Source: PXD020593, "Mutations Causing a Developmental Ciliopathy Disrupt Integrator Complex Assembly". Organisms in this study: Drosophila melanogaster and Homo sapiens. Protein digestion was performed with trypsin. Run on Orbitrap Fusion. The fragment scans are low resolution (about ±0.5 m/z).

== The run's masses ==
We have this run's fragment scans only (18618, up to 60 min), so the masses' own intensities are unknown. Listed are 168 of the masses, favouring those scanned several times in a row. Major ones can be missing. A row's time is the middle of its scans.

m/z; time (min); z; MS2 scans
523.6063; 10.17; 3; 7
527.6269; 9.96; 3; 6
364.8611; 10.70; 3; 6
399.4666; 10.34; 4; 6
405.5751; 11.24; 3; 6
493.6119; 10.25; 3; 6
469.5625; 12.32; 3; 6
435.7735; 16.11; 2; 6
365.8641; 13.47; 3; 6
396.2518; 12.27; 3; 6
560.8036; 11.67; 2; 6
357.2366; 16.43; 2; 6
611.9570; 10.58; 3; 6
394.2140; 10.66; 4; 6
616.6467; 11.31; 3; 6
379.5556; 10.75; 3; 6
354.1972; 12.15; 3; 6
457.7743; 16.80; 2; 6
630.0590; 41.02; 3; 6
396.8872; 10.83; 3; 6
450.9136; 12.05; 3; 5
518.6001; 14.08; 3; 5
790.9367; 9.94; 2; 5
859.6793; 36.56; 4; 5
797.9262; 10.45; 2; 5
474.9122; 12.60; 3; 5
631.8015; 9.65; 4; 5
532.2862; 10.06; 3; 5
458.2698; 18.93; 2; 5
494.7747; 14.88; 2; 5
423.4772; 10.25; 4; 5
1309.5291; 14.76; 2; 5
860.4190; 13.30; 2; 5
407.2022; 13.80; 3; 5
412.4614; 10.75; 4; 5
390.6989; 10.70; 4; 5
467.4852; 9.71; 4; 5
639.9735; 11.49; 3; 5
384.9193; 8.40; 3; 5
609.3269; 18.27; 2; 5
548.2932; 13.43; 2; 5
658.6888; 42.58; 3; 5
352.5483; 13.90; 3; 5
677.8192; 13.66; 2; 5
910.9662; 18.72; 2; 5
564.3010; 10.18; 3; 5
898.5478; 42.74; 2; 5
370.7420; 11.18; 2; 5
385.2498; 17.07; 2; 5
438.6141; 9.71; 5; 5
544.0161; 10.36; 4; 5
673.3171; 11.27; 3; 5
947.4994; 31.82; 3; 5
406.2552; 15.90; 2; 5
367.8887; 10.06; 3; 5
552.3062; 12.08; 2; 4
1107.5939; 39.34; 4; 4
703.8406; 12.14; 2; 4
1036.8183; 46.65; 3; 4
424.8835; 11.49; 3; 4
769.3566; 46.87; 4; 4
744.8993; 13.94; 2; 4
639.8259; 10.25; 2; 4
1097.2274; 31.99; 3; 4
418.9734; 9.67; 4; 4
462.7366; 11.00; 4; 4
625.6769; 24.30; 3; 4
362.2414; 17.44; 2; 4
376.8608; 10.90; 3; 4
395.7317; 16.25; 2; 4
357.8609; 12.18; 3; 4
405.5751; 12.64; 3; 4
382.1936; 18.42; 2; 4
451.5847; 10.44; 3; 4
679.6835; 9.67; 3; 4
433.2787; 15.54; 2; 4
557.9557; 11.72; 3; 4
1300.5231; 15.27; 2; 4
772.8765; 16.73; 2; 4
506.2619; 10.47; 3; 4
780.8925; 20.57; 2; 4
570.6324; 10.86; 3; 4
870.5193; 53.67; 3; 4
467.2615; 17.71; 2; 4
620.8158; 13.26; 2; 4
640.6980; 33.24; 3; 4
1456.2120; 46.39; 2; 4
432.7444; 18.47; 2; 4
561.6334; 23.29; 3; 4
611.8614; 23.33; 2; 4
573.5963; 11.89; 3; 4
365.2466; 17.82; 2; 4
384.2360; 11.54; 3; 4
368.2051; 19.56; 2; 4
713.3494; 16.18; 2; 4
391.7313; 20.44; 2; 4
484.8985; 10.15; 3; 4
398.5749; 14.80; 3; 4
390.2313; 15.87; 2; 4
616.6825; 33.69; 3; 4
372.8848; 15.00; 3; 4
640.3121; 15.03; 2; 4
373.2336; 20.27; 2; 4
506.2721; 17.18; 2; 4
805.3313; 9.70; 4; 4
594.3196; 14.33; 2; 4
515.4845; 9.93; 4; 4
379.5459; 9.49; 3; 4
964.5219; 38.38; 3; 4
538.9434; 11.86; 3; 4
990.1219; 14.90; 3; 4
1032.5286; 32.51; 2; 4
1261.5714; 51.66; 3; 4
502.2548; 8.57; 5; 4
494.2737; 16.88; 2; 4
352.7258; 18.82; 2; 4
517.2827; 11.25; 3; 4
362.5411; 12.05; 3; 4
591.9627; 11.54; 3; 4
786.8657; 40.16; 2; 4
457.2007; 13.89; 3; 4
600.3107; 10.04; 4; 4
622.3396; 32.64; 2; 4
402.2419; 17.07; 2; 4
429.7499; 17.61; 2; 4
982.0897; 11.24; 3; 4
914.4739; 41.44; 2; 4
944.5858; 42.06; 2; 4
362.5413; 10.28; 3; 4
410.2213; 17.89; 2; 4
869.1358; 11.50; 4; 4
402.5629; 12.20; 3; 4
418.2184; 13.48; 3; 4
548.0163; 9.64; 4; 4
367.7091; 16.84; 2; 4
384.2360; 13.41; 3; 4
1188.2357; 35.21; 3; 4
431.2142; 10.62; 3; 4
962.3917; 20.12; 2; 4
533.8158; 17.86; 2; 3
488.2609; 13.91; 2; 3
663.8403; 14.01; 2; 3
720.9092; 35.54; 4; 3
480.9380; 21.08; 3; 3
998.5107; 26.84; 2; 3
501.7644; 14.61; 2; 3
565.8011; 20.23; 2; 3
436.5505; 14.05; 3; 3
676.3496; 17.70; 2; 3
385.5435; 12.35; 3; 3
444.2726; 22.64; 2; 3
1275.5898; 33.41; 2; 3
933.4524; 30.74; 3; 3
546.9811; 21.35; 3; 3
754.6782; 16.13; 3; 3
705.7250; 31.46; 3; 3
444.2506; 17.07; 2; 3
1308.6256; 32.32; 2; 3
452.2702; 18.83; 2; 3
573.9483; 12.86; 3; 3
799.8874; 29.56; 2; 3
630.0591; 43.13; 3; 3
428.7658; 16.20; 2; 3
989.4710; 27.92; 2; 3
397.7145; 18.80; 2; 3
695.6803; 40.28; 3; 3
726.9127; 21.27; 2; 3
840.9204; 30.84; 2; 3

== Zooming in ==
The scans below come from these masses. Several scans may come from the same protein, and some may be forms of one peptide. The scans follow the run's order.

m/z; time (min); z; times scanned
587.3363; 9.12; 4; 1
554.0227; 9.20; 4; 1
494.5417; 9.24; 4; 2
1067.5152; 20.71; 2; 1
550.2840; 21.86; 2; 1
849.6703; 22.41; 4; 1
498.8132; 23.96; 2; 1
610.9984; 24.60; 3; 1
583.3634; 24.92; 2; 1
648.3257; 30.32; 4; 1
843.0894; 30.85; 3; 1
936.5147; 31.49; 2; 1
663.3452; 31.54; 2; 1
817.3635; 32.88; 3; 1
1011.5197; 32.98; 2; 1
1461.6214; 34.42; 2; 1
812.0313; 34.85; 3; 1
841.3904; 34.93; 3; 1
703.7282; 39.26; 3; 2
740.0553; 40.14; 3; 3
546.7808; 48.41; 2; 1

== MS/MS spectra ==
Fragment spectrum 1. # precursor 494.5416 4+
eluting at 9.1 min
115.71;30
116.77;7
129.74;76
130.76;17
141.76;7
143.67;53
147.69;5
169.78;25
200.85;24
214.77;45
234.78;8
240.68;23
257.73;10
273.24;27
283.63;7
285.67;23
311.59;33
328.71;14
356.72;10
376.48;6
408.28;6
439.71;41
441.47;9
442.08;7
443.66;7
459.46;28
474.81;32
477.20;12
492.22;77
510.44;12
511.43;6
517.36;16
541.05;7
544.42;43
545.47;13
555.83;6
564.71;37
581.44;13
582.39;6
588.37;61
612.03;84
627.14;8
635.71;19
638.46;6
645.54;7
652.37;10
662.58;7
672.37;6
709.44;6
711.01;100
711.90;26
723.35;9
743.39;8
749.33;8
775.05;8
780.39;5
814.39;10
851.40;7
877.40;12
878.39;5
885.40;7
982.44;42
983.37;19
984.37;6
Shortlist:
- AAAAAAKPAAAKPAAAKPAAASK: 0.99
Source protein: Large ribosomal subunit protein eL22 (RpL22, P50887)
Matched peaks: 442.08: y15^3, 492.22: y11^2, 510.44: b18^3, 517.36: y17^3, 544.42: y6, 545.47: y6 iso1, 555.83: y12^2, 564.71: y19^3, 581.44: b14^2 or b21^3, 588.37: y20^3, 612.03: y21^3, 627.14: y14^2, 635.71: y22^3, 652.37: b8 or b16^2, 662.58: y15^2, 672.37: y7, 711.01: y16^2, 723.35: b9, 743.39: y8, 775.05: y17^2, 814.39: y9, 885.40: y10, 982.44: y11, 983.37: y11 iso1

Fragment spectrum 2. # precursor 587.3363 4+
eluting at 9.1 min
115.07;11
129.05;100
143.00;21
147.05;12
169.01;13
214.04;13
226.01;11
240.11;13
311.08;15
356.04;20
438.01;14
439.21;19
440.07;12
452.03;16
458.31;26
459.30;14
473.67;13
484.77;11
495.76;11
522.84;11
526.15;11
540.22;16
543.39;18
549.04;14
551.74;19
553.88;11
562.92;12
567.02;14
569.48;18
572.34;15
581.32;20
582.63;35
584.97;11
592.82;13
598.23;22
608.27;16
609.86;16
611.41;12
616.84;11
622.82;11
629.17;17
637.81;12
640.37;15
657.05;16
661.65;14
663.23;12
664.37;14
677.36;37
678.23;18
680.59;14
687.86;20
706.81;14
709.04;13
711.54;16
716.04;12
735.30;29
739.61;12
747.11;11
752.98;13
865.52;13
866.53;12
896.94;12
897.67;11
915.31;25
Shortlist:
- AAAAAAKPAAAKPAAAKPAAASKDAGK: 0.99
Source protein: Large ribosomal subunit protein eL22 (RpL22, P50887)
Matched peaks: 129.05: y1-H2O, 143.00: b2, 147.05: y1, 214.04: b3, 356.04: b5, 458.31: y10^2, 581.32: b14^2 or b21^3, 582.63: p-H2O^4, 616.84: b15^2, 677.36: y15^2, 747.11: y8, 865.52: b11, 915.31: y10

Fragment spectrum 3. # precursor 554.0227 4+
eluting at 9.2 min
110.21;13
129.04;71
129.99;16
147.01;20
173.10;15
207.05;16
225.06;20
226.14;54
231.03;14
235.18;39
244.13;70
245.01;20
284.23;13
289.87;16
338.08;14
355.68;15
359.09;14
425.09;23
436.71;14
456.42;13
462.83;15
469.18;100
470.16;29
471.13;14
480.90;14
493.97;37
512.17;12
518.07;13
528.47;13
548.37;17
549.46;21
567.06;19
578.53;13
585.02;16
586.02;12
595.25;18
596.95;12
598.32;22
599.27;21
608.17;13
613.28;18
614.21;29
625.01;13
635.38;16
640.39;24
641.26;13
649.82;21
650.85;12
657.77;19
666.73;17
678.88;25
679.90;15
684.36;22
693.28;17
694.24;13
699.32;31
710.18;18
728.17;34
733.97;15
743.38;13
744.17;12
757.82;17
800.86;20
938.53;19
Shortlist:
- HSISSTDEGNKAASETEPKPK: 0.99
Source protein: Insulator su(Hw) mRNA adaptor, isoform B (Isha, A8DYK5)
Matched peaks: 129.04: y1-H2O, 147.01: y1, 207.05: b2-H2O, 225.06: b2, 226.14: y2-H2O, 235.18: y4^2, 244.13: y2, 338.08: b3, 425.09: b4, 469.18: y4, 470.16: y4 iso1, 493.97: y9^2, 512.17: b5, 549.46: p-H2O^4, 595.25: b6-H2O, 598.32: y5, 613.28: b6, 614.21: b12^2, 649.82: b13^2, 678.88: y13^2, 693.28: b14^2, 699.32: y6, 710.18: b7-H2O, 728.17: b7, 743.38: y14^2, 757.82: b15^2, 800.86: y15^2, 938.53: y18^2

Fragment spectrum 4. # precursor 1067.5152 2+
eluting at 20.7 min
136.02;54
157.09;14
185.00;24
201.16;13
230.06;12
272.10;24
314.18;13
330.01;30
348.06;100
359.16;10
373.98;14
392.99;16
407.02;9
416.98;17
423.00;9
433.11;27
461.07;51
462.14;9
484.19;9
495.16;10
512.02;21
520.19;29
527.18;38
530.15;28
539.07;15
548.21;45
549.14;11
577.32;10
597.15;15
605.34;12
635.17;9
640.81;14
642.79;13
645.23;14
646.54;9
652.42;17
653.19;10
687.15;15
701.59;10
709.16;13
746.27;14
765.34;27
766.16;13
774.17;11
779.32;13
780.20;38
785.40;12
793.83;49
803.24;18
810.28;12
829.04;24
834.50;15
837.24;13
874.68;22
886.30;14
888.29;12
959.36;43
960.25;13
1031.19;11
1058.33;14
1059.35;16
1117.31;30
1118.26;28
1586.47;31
Shortlist:
- SPYLSPTGTISAANSC(cam)PASPR: 0.99
Source protein: Forkhead box K, isoform N (FoxK, M9PF47)
Matched peaks: 136.02: imm. Y, 157.09: a2 or y1-H2O, 185.00: b2, 272.10: y2, 330.01: b3-H2O, 348.06: b3, 359.16: y3, 433.11: a4, 461.07: b4, 462.14: b4 iso1, 520.19: a5, 527.18: y5, 530.15: b5-H2O, 548.21: b5, 549.14: b5 iso1, 645.23: b6, 687.15: y6, 746.27: b7, 774.17: y7, 793.83: y16^2, 803.24: b8, 837.24: y17^2, 886.30: b9-H2O, 888.29: y8, 959.36: y9, 960.25: y9 iso1, 1058.33: p-H2O^2, 1117.31: y11, 1586.47: y16

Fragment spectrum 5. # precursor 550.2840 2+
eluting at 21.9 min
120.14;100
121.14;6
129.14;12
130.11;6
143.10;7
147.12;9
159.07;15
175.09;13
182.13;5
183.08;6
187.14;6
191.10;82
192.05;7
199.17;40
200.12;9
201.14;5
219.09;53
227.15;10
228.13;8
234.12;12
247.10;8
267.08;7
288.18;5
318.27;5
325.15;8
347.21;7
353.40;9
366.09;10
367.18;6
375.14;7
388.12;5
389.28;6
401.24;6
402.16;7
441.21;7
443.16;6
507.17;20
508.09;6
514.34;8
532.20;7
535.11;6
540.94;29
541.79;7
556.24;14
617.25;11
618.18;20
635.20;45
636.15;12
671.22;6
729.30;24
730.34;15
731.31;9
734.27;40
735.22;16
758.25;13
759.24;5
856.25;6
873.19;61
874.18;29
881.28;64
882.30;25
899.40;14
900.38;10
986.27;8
Shortlist:
- AFFVQC(cam)LSK: 0.99
Source protein: Forkhead box K, isoform N (FoxK, M9PF47)
Matched peaks: 120.14: imm. F, 147.12: y1, 191.10: a2, 219.09: b2, 234.12: y2, 318.27: y5^2, 347.21: y3, 366.09: b3, 441.21: y7^2, 507.17: y4, 508.09: y4 iso1, 617.25: y5-H2O, 618.18: y5-NH3, 635.20: y5, 636.15: y5 iso1, 734.27: y6, 881.28: y7, 882.30: y7 iso1

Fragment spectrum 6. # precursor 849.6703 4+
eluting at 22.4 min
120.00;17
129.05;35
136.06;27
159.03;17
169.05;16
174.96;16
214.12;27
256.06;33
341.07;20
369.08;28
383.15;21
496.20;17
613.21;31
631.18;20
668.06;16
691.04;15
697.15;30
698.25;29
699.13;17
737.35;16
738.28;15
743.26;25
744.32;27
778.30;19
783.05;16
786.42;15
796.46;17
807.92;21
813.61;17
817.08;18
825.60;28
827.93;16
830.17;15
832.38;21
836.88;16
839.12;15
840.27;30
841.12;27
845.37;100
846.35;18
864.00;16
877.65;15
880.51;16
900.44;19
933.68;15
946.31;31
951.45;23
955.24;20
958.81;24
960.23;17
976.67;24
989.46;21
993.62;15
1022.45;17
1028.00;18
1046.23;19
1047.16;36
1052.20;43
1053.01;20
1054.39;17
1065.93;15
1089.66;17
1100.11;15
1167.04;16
Shortlist:
- QLQEVQADRDANYHHLTSLETTFSDLHVK: 0.90
Source protein: Transforming acidic coiled-coil protein, isoform K (tacc, A0A0B4JD97)
Matched peaks: 120.00: imm. F, 129.05: y1-H2O, 136.06: imm. Y, 214.12: a2, 383.15: y3, 496.20: y4, 845.37: y7, 846.35: y7 iso1, 933.68: y24^3, 946.31: y8, 1052.20: y27^3, 1054.39: b18^2

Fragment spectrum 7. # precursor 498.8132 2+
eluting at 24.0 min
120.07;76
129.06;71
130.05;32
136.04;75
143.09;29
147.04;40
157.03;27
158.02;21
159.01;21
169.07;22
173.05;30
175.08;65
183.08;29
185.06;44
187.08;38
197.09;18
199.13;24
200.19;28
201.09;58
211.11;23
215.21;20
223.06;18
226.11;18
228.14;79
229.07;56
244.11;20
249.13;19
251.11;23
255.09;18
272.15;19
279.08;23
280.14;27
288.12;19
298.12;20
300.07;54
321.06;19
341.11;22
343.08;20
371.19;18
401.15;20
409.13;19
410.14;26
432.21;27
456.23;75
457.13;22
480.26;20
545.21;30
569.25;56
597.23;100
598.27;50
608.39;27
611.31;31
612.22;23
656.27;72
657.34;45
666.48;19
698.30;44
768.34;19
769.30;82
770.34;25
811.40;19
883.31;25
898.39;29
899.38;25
Shortlist:
- INLSIIAPR: 0.99
Source protein: Mediator of RNA polymerase II transcription subunit 25 (MED25, Q9VDR1)
Matched peaks: 157.03: y1-H2O, 175.08: y1, 211.11: b2-NH3, 228.14: b2, 255.09: y2-NH3, 272.15: y2, 341.11: b3, 343.08: y3, 410.14: b4-H2O, 456.23: y4, 457.13: y4 iso1, 569.25: y5, 656.27: y6, 769.30: y7, 770.34: y7 iso1, 883.31: y8

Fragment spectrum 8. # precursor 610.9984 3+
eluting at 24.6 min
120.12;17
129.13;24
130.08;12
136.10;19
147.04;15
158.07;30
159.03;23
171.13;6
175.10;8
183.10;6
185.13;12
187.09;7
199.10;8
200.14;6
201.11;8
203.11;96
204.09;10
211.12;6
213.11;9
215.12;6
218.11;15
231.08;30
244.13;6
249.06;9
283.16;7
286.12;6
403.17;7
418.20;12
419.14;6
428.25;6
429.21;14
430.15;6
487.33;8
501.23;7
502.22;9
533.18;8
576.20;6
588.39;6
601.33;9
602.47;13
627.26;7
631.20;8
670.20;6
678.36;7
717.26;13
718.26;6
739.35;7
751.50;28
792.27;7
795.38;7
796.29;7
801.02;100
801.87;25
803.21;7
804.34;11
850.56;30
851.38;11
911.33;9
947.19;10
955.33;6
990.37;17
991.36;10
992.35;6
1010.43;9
Shortlist:
- MVVFRPTPGEALDSLAK: 0.99
Source protein: Mediator of RNA polymerase II transcription subunit 25 (MED25, Q9VDR1)
Matched peaks: 120.12: imm. F, 129.13: y1-H2O, 147.04: y1, 201.11: y2-NH3, 203.11: a2, 213.11: b2-H2O, 218.11: y2, 231.08: b2, 418.20: y4, 533.18: y5, 678.36: y13^2, 717.26: y7, 718.26: y7 iso1, 751.50: y14^2, 801.02: y15^2, 850.56: y16^2

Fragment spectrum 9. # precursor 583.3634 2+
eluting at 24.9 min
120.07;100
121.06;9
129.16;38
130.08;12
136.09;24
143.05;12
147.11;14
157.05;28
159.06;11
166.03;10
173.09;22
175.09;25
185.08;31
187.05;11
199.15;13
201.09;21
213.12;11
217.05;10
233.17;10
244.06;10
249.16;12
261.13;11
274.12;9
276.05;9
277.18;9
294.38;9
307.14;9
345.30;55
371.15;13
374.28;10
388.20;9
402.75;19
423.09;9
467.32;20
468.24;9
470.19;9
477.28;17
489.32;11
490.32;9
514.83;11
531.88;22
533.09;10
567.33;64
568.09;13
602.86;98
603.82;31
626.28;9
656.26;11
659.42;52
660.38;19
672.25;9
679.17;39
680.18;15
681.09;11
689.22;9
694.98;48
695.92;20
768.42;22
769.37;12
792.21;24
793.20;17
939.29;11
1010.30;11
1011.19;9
Shortlist:
- VLPSIAPEVLK: 0.60
- something unlisted: 0.40
Source protein: Prohibitin 1 (Phb1, P24156), if the peptide is right
Matched peaks: 129.16: y1-H2O, 147.11: y1, 185.08: a2, 213.12: b2, 477.28: y9^2, 656.26: y6

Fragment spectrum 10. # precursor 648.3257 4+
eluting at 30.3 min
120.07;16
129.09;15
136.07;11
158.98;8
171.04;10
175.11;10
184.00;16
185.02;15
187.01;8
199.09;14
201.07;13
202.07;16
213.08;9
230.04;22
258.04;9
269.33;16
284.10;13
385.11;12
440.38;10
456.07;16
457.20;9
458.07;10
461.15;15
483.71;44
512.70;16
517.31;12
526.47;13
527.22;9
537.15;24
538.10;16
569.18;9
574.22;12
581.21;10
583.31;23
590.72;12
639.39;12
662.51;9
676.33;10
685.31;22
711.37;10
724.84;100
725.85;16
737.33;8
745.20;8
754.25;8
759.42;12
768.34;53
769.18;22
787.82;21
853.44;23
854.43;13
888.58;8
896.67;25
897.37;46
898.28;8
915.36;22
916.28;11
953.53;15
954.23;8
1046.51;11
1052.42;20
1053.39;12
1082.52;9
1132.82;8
Shortlist:
- NDPTADALSGLSPWLHFGHISAQR: 0.99
Source protein: Deoxyribodipyrimidine photo-lyase (phr, Q24443)
Matched peaks: 120.07: imm. F, 158.98: imm. W, 175.11: y1, 202.07: a2, 230.04: b2, 461.15: y4, 483.71: y12^3, 574.22: y5, 583.31: y10^2, 676.33: y11^2, 685.31: b7, 711.37: y6, 724.84: y12^2, 768.34: y7, 769.18: y7 iso1, 853.44: y15^2, 897.37: y16^2, 915.36: y8, 916.28: y8 iso1, 953.53: y17^2, 1046.51: y19^2, 1052.42: y9, 1053.39: y9 iso1, 1082.52: y20^2, 1132.82: y21^2

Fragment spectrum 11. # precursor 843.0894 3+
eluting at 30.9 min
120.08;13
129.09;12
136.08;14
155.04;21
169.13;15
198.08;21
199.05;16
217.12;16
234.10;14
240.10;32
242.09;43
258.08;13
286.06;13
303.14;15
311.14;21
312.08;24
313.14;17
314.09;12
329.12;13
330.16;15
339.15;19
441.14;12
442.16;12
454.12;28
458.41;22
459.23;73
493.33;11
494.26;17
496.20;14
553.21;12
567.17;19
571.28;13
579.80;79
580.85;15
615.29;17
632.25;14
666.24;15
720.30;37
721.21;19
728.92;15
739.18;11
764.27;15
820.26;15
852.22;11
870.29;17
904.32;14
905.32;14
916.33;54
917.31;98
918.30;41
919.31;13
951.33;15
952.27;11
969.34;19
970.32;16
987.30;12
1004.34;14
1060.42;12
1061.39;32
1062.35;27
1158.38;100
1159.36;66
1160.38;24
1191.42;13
Shortlist:
- ESSPLQDIVLQSAPGSPGMSLEQR isolated at M+1: 0.90
Source protein: Forkhead box K, isoform N (FoxK, M9PF47)
Matched peaks: 286.06: y2-NH3 or b3-H2O, 303.14: y2, 459.23: y8^2, 496.20: b5-H2O, 579.80: y11^2, 615.29: y12^2, 632.25: y5, 739.18: b7-H2O, 820.26: y7, 852.22: b8-H2O, 870.29: b8, 917.31: y8, 918.30: y8 iso1, 951.33: b9-H2O, 952.27: b9-H2O iso1, 969.34: b9, 987.30: y9-NH3, 1004.34: y9, 1061.39: y10, 1062.35: y10 iso1, 1158.38: y11, 1159.36: y11 iso1

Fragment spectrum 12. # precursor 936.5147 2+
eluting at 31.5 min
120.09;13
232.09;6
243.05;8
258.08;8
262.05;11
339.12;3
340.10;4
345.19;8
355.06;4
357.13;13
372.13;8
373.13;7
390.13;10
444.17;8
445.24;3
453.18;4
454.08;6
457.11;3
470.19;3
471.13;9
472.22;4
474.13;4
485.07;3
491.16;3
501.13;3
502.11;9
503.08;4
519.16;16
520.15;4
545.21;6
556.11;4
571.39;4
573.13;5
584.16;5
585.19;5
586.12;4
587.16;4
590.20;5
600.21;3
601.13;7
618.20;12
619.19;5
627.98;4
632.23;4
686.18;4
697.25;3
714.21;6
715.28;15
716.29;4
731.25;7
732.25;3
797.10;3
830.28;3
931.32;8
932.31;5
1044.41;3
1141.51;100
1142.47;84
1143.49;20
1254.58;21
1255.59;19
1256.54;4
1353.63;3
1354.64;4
Shortlist:
- FNQEVLPITDAVTVIGR: 0.99
Source protein: Forkhead box K, isoform N (FoxK, M9PF47)
Matched peaks: 232.09: y2, 262.05: b2, 345.19: y3, 372.13: b3-H2O, 390.13: b3, 444.17: y4, 445.24: y4 iso1, 491.16: a4, 501.13: b4-H2O, 502.11: b4-NH3, 519.16: b4, 520.15: b4 iso1, 545.21: y5, 571.39: y11^2, 590.20: a5, 600.21: b5-H2O, 601.13: b5-NH3, 618.20: b5, 619.19: b5 iso1, 627.98: y12^2, 697.25: y7-H2O, 714.21: b6-NH3, 715.28: y7, 716.29: y7 iso1, 731.25: b6, 732.25: b6 iso1, 830.28: y8, 931.32: y9, 932.31: y9 iso1, 1044.41: y10, 1141.51: y11, 1142.47: y11 iso1, 1254.58: y12, 1255.59: y12 iso1, 1353.63: y13

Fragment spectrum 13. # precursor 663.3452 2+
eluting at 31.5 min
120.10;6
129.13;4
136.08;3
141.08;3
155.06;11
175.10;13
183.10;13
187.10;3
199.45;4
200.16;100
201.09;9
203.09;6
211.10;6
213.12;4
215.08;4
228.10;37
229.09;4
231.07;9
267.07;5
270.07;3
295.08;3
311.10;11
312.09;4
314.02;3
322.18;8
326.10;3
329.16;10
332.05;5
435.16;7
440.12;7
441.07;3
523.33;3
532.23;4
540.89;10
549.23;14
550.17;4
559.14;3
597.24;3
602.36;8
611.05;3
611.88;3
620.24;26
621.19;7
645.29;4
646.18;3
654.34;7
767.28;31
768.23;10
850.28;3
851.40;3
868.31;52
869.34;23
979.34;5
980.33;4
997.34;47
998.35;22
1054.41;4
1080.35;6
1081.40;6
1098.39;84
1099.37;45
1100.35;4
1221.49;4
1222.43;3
Shortlist:
- NLTETFANLFR: 0.99
Source protein: Insulator su(Hw) mRNA adaptor, isoform B (Isha, A8DYK5)
Matched peaks: 120.10: imm. F, 175.10: y1, 200.16: a2, 211.10: b2-NH3, 228.10: b2, 311.10: b3-H2O, 322.18: y2, 329.16: b3, 435.16: y3, 440.12: b4-H2O, 532.23: y4-NH3, 540.89: y9-H2O^2, 549.23: y4, 550.17: y4 iso1, 559.14: b5, 620.24: y5, 621.19: y5 iso1, 654.34: p-H2O^2, 767.28: y6, 768.23: y6 iso1, 850.28: y7-H2O, 868.31: y7, 869.34: y7 iso1, 979.34: y8-H2O, 997.34: y8, 998.35: y8 iso1, 1080.35: y9-H2O, 1098.39: y9, 1099.37: y9 iso1

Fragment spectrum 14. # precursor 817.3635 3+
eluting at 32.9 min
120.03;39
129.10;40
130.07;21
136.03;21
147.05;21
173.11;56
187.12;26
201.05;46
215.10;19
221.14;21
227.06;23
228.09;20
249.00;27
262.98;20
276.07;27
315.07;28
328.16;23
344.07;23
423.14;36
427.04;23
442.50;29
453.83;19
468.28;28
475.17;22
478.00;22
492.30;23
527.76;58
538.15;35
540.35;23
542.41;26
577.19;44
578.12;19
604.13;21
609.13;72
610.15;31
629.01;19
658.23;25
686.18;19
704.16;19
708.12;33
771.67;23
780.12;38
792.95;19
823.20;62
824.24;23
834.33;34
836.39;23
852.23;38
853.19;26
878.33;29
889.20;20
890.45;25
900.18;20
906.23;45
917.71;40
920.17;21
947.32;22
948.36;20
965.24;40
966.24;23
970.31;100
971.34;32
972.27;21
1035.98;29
Shortlist:
- FTIDC(cam)TNIAEDSIM(ox)DVADFEK: 0.99
Source protein: Large ribosomal subunit protein eL22 (RpL22, P50887)
Matched peaks: 120.03: imm. F, 147.05: y1, 249.00: b2, 276.07: y2, 344.07: b3-H2O, 423.14: y3, 538.15: y4, 609.13: y5, 610.15: y5 iso1, 708.12: y6 or y12^2, 823.20: y7, 852.23: b7, 853.19: b7 iso1, 947.32: b8-H2O, 965.24: b8, 966.24: b8 iso1, 970.31: y8, 971.34: y8 iso1, 1035.98: y18-H2O^2

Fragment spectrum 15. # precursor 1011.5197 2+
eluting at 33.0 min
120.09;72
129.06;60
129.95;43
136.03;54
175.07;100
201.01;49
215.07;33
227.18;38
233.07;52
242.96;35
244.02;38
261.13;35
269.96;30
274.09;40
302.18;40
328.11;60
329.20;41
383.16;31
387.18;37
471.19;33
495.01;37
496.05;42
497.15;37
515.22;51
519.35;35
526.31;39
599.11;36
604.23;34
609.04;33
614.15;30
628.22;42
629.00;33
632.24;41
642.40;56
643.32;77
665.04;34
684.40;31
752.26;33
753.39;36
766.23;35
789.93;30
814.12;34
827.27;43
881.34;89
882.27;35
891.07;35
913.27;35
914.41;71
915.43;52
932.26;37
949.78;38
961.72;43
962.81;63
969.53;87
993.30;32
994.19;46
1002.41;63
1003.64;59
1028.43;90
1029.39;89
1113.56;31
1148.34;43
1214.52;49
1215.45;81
Shortlist:
- SLTYDDLWNSAQLQLVR: 0.99
Source protein: Deoxyribodipyrimidine photo-lyase (phr, Q24443)
Matched peaks: 136.03: imm. Y, 175.07: y1, 201.01: b2, 274.09: y2 or a3, 302.18: b3, 387.18: y3, 515.22: y4, 628.22: y5, 827.27: y7, 914.41: y8, 915.43: y8 iso1, 1002.41: p-H2O^2, 1028.43: y9, 1214.52: y10

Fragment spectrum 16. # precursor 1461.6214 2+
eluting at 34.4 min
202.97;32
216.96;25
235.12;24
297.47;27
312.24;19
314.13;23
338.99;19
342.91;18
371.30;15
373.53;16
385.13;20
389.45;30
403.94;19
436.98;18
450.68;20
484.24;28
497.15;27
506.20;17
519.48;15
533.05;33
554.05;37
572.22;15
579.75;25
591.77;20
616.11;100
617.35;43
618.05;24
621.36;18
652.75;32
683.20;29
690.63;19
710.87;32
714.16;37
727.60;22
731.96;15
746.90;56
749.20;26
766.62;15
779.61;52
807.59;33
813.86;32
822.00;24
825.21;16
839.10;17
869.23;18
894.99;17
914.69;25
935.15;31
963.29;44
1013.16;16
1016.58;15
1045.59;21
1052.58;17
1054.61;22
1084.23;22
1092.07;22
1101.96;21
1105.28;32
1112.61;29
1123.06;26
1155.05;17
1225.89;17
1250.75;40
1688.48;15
Shortlist:
- LSSDTDFDALEEGGMFDEDTMPIQMK: 0.60
- something unlisted: 0.40
Source protein: Insulator su(Hw) mRNA adaptor, isoform B (Isha, A8DYK5), if the peptide is right
Matched peaks: 385.13: b4-H2O, 616.11: y5, 746.90: y6, 963.29: y8

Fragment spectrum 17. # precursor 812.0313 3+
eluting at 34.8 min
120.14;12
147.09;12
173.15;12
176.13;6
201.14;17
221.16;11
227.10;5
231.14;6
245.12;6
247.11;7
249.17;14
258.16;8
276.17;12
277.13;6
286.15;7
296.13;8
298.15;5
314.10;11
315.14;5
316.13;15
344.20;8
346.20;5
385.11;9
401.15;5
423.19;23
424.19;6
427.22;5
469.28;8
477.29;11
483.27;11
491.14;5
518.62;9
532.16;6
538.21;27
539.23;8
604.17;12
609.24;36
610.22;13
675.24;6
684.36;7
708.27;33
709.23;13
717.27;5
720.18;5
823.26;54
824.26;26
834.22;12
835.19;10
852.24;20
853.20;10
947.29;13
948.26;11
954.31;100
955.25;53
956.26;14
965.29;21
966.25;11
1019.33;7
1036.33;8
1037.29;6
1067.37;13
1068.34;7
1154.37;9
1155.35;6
Against scan 14, the neutral mass is about 16.00 Da lighter. Recurring here: scan 14's b7, b8, y1, y2, y3, y4, y5 and y7. Moved by the same mass: that scan's y8 to 954.31.
Shortlist:
- FTIDC(cam)TNIAEDSIMDVADFEK: 0.99
Source protein: Large ribosomal subunit protein eL22 (RpL22, P50887)
Matched peaks: 120.14: imm. F, 147.09: y1, 221.16: a2, 231.14: b2-H2O, 249.17: b2, 258.16: y2-H2O, 276.17: y2, 344.20: b3-H2O, 423.19: y3, 424.19: y3 iso1, 477.29: b4, 483.27: b8^2, 538.21: y4, 539.23: y4 iso1, 609.24: y5, 610.22: y5 iso1, 675.24: b12-H2O^2, 684.36: b12^2, 708.27: y6, 709.23: y6 iso1, 720.18: b6-H2O, 823.26: y7, 824.26: y7 iso1, 834.22: b7-H2O, 852.24: b7, 853.20: b7 iso1, 947.29: b8-H2O, 954.31: y8, 955.25: y8 iso1, 965.29: b8, 966.25: b8 iso1, 1019.33: b9-NH3, 1036.33: b9, 1037.29: b9 iso1, 1067.37: y9, 1068.34: y9 iso1, 1154.37: y10, 1155.35: y10 iso1

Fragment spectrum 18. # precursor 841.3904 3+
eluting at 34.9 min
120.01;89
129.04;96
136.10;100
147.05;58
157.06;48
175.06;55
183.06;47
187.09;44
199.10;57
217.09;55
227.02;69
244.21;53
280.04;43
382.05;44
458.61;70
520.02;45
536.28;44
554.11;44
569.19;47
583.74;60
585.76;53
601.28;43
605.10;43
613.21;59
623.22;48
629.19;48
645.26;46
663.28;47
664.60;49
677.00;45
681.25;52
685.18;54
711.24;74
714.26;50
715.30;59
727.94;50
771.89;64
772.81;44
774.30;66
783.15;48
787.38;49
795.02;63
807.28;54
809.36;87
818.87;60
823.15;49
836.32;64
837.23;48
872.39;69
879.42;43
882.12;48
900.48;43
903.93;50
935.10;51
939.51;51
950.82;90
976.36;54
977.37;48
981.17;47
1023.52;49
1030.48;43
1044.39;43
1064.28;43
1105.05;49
Shortlist: no reliable match

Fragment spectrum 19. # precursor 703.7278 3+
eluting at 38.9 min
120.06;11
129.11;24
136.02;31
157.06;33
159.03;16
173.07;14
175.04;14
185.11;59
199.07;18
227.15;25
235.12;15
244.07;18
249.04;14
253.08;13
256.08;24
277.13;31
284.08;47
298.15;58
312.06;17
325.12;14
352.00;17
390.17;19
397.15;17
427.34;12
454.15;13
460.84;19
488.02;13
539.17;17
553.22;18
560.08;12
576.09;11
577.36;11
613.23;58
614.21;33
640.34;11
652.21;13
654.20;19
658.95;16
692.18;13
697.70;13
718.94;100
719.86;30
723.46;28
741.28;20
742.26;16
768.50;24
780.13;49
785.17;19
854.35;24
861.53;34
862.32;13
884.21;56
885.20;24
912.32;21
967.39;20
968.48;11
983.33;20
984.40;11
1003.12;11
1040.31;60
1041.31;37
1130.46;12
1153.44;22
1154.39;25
Shortlist:
- IALLYVPWLGVVMDNIHR: 0.99
Source protein: Zizimin, isoform K (Ziz, M9PCG3)
Matched peaks: 136.02: imm. Y, 157.06: a2 or y1-H2O, 159.03: imm. W, 175.04: y1, 185.11: b2, 298.15: b3, 312.06: y2, 539.17: y4, 577.36: y10^2, 613.23: b11^2, 654.20: y5, 697.70: p-H2O^3, 718.94: y12^2, 768.50: y13^2, 785.17: y6, 884.21: y7, 885.20: y7 iso1, 983.33: y8, 984.40: y8 iso1, 1040.31: y9, 1041.31: y9 iso1, 1153.44: y10

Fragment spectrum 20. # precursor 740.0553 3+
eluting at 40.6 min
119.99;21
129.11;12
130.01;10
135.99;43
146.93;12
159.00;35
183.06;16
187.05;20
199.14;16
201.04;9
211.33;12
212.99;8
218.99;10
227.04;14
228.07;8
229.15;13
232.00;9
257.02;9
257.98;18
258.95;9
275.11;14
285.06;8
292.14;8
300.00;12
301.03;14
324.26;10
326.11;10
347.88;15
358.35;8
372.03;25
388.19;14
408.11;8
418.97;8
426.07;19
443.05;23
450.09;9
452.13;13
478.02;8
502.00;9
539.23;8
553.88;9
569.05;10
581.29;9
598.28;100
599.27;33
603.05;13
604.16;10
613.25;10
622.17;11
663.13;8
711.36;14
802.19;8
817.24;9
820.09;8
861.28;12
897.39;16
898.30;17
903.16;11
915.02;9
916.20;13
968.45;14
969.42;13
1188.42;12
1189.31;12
Shortlist:
- DANAAFETPIGYAWLPLLQK: 0.99
Source protein: Zizimin, isoform K (Ziz, M9PCG3)
Matched peaks: 119.99: imm. F, 135.99: imm. Y, 146.93: y1, 159.00: imm. W, 187.05: b2, 257.02: y2-H2O, 275.11: y2, 301.03: b3, 372.03: b4, 388.19: y3, 426.07: b5-NH3, 443.05: b5, 581.29: y5-NH3, 598.28: y5, 599.27: y5 iso1, 711.36: y6, 802.19: b8-H2O, 897.39: y7, 915.02: y16-H2O^2, 916.20: b17^2, 968.45: y8

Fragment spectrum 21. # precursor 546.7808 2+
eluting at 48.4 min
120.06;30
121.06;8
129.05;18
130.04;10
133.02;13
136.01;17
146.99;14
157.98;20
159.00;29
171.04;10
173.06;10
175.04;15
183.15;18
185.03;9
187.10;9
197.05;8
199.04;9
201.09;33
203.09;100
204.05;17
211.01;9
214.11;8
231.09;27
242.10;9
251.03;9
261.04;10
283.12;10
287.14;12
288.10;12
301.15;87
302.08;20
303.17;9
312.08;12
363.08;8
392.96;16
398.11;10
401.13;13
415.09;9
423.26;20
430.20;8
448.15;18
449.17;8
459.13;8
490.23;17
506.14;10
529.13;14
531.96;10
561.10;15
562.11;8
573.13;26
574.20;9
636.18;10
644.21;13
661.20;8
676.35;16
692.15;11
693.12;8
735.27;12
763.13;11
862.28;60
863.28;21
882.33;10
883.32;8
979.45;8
Shortlist:
- LSTVTDASGNK: 0.75
- something unlisted: 0.25
Source protein: Teneurin-a (Ten-a, Q9VYN8), if the peptide is right
Matched peaks: 129.05: y1-H2O, 146.99: y1, 173.06: a2, 183.15: b2-H2O, 201.09: b2, 261.04: y2, 301.15: y3-NH3, 401.13: b4, 459.13: y5-NH3, 490.23: y10^2, 692.15: y7, 979.45: y10

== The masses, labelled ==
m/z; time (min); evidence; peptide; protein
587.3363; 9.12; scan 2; AAAAAAKPAAAKPAAAKPAAASKDAGK; RpL22
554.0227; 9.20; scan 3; HSISSTDEGNKAASETEPKPK; Isha
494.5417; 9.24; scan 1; AAAAAAKPAAAKPAAAKPAAASK; RpL22
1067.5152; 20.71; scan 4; SPYLSPTGTISAANSC(cam)PASPR; FoxK
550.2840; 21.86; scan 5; AFFVQC(cam)LSK; FoxK
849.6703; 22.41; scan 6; QLQEVQADRDANYHHLTSLETTFSDLHVK; tacc
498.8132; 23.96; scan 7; INLSIIAPR; MED25
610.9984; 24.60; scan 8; MVVFRPTPGEALDSLAK; MED25
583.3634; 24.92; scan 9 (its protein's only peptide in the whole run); VLPSIAPEVLK (uncertain); Phb1, if the peptide is right (rests on one peptide)
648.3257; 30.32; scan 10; NDPTADALSGLSPWLHFGHISAQR; phr
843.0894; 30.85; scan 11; ESSPLQDIVLQSAPGSPGMSLEQR isolated at M+1; FoxK
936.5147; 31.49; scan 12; FNQEVLPITDAVTVIGR; FoxK
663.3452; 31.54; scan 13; NLTETFANLFR; Isha
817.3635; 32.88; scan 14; FTIDC(cam)TNIAEDSIM(ox)DVADFEK; RpL22
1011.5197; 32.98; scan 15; SLTYDDLWNSAQLQLVR; phr
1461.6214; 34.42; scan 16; LSSDTDFDALEEGGMFDEDTMPIQMK (uncertain); Isha, if the peptide is right
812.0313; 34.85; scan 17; FTIDC(cam)TNIAEDSIMDVADFEK; RpL22
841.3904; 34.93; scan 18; no label; -
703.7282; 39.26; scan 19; IALLYVPWLGVVMDNIHR; Ziz
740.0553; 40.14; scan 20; DANAAFETPIGYAWLPLLQK; Ziz
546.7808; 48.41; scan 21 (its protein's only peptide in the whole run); LSTVTDASGNK (uncertain); Ten-a, if the peptide is right (rests on one peptide)

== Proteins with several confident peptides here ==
- Scans 1, 2, 14 and 17: 3 peptides of Large ribosomal subunit protein eL22 (RpL22, P50887). These scans cover residues 65-91 and 193-213 of its 299 residues.
- Scans 3 and 13: 2 peptides of Insulator su(Hw) mRNA adaptor, isoform B (Isha, A8DYK5). These scans cover residues 91-101 and 1120-1140 of its 1306 residues. Scan 16 may belong here too.
- Scans 4, 5, 11 and 12: 4 peptides of Forkhead box K, isoform N (FoxK, M9PF47). These scans cover residues 159-175, 207-215, 397-417 and 576-599 of its 760 residues.
- Scans 7 and 8: 2 peptides of Mediator of RNA polymerase II transcription subunit 25 (MED25, Q9VDR1). These scans cover residues 174-182 and 594-610 of its 863 residues.
- Scans 10 and 15: 2 peptides of Deoxyribodipyrimidine photo-lyase (phr, Q24443). These scans cover residues 427-450 and 524-540 of its 640 residues.
- Scans 19 and 20: 2 peptides of Zizimin, isoform K (Ziz, M9PCG3). These scans cover residues 898-917 and 1321-1338 of its 2298 residues.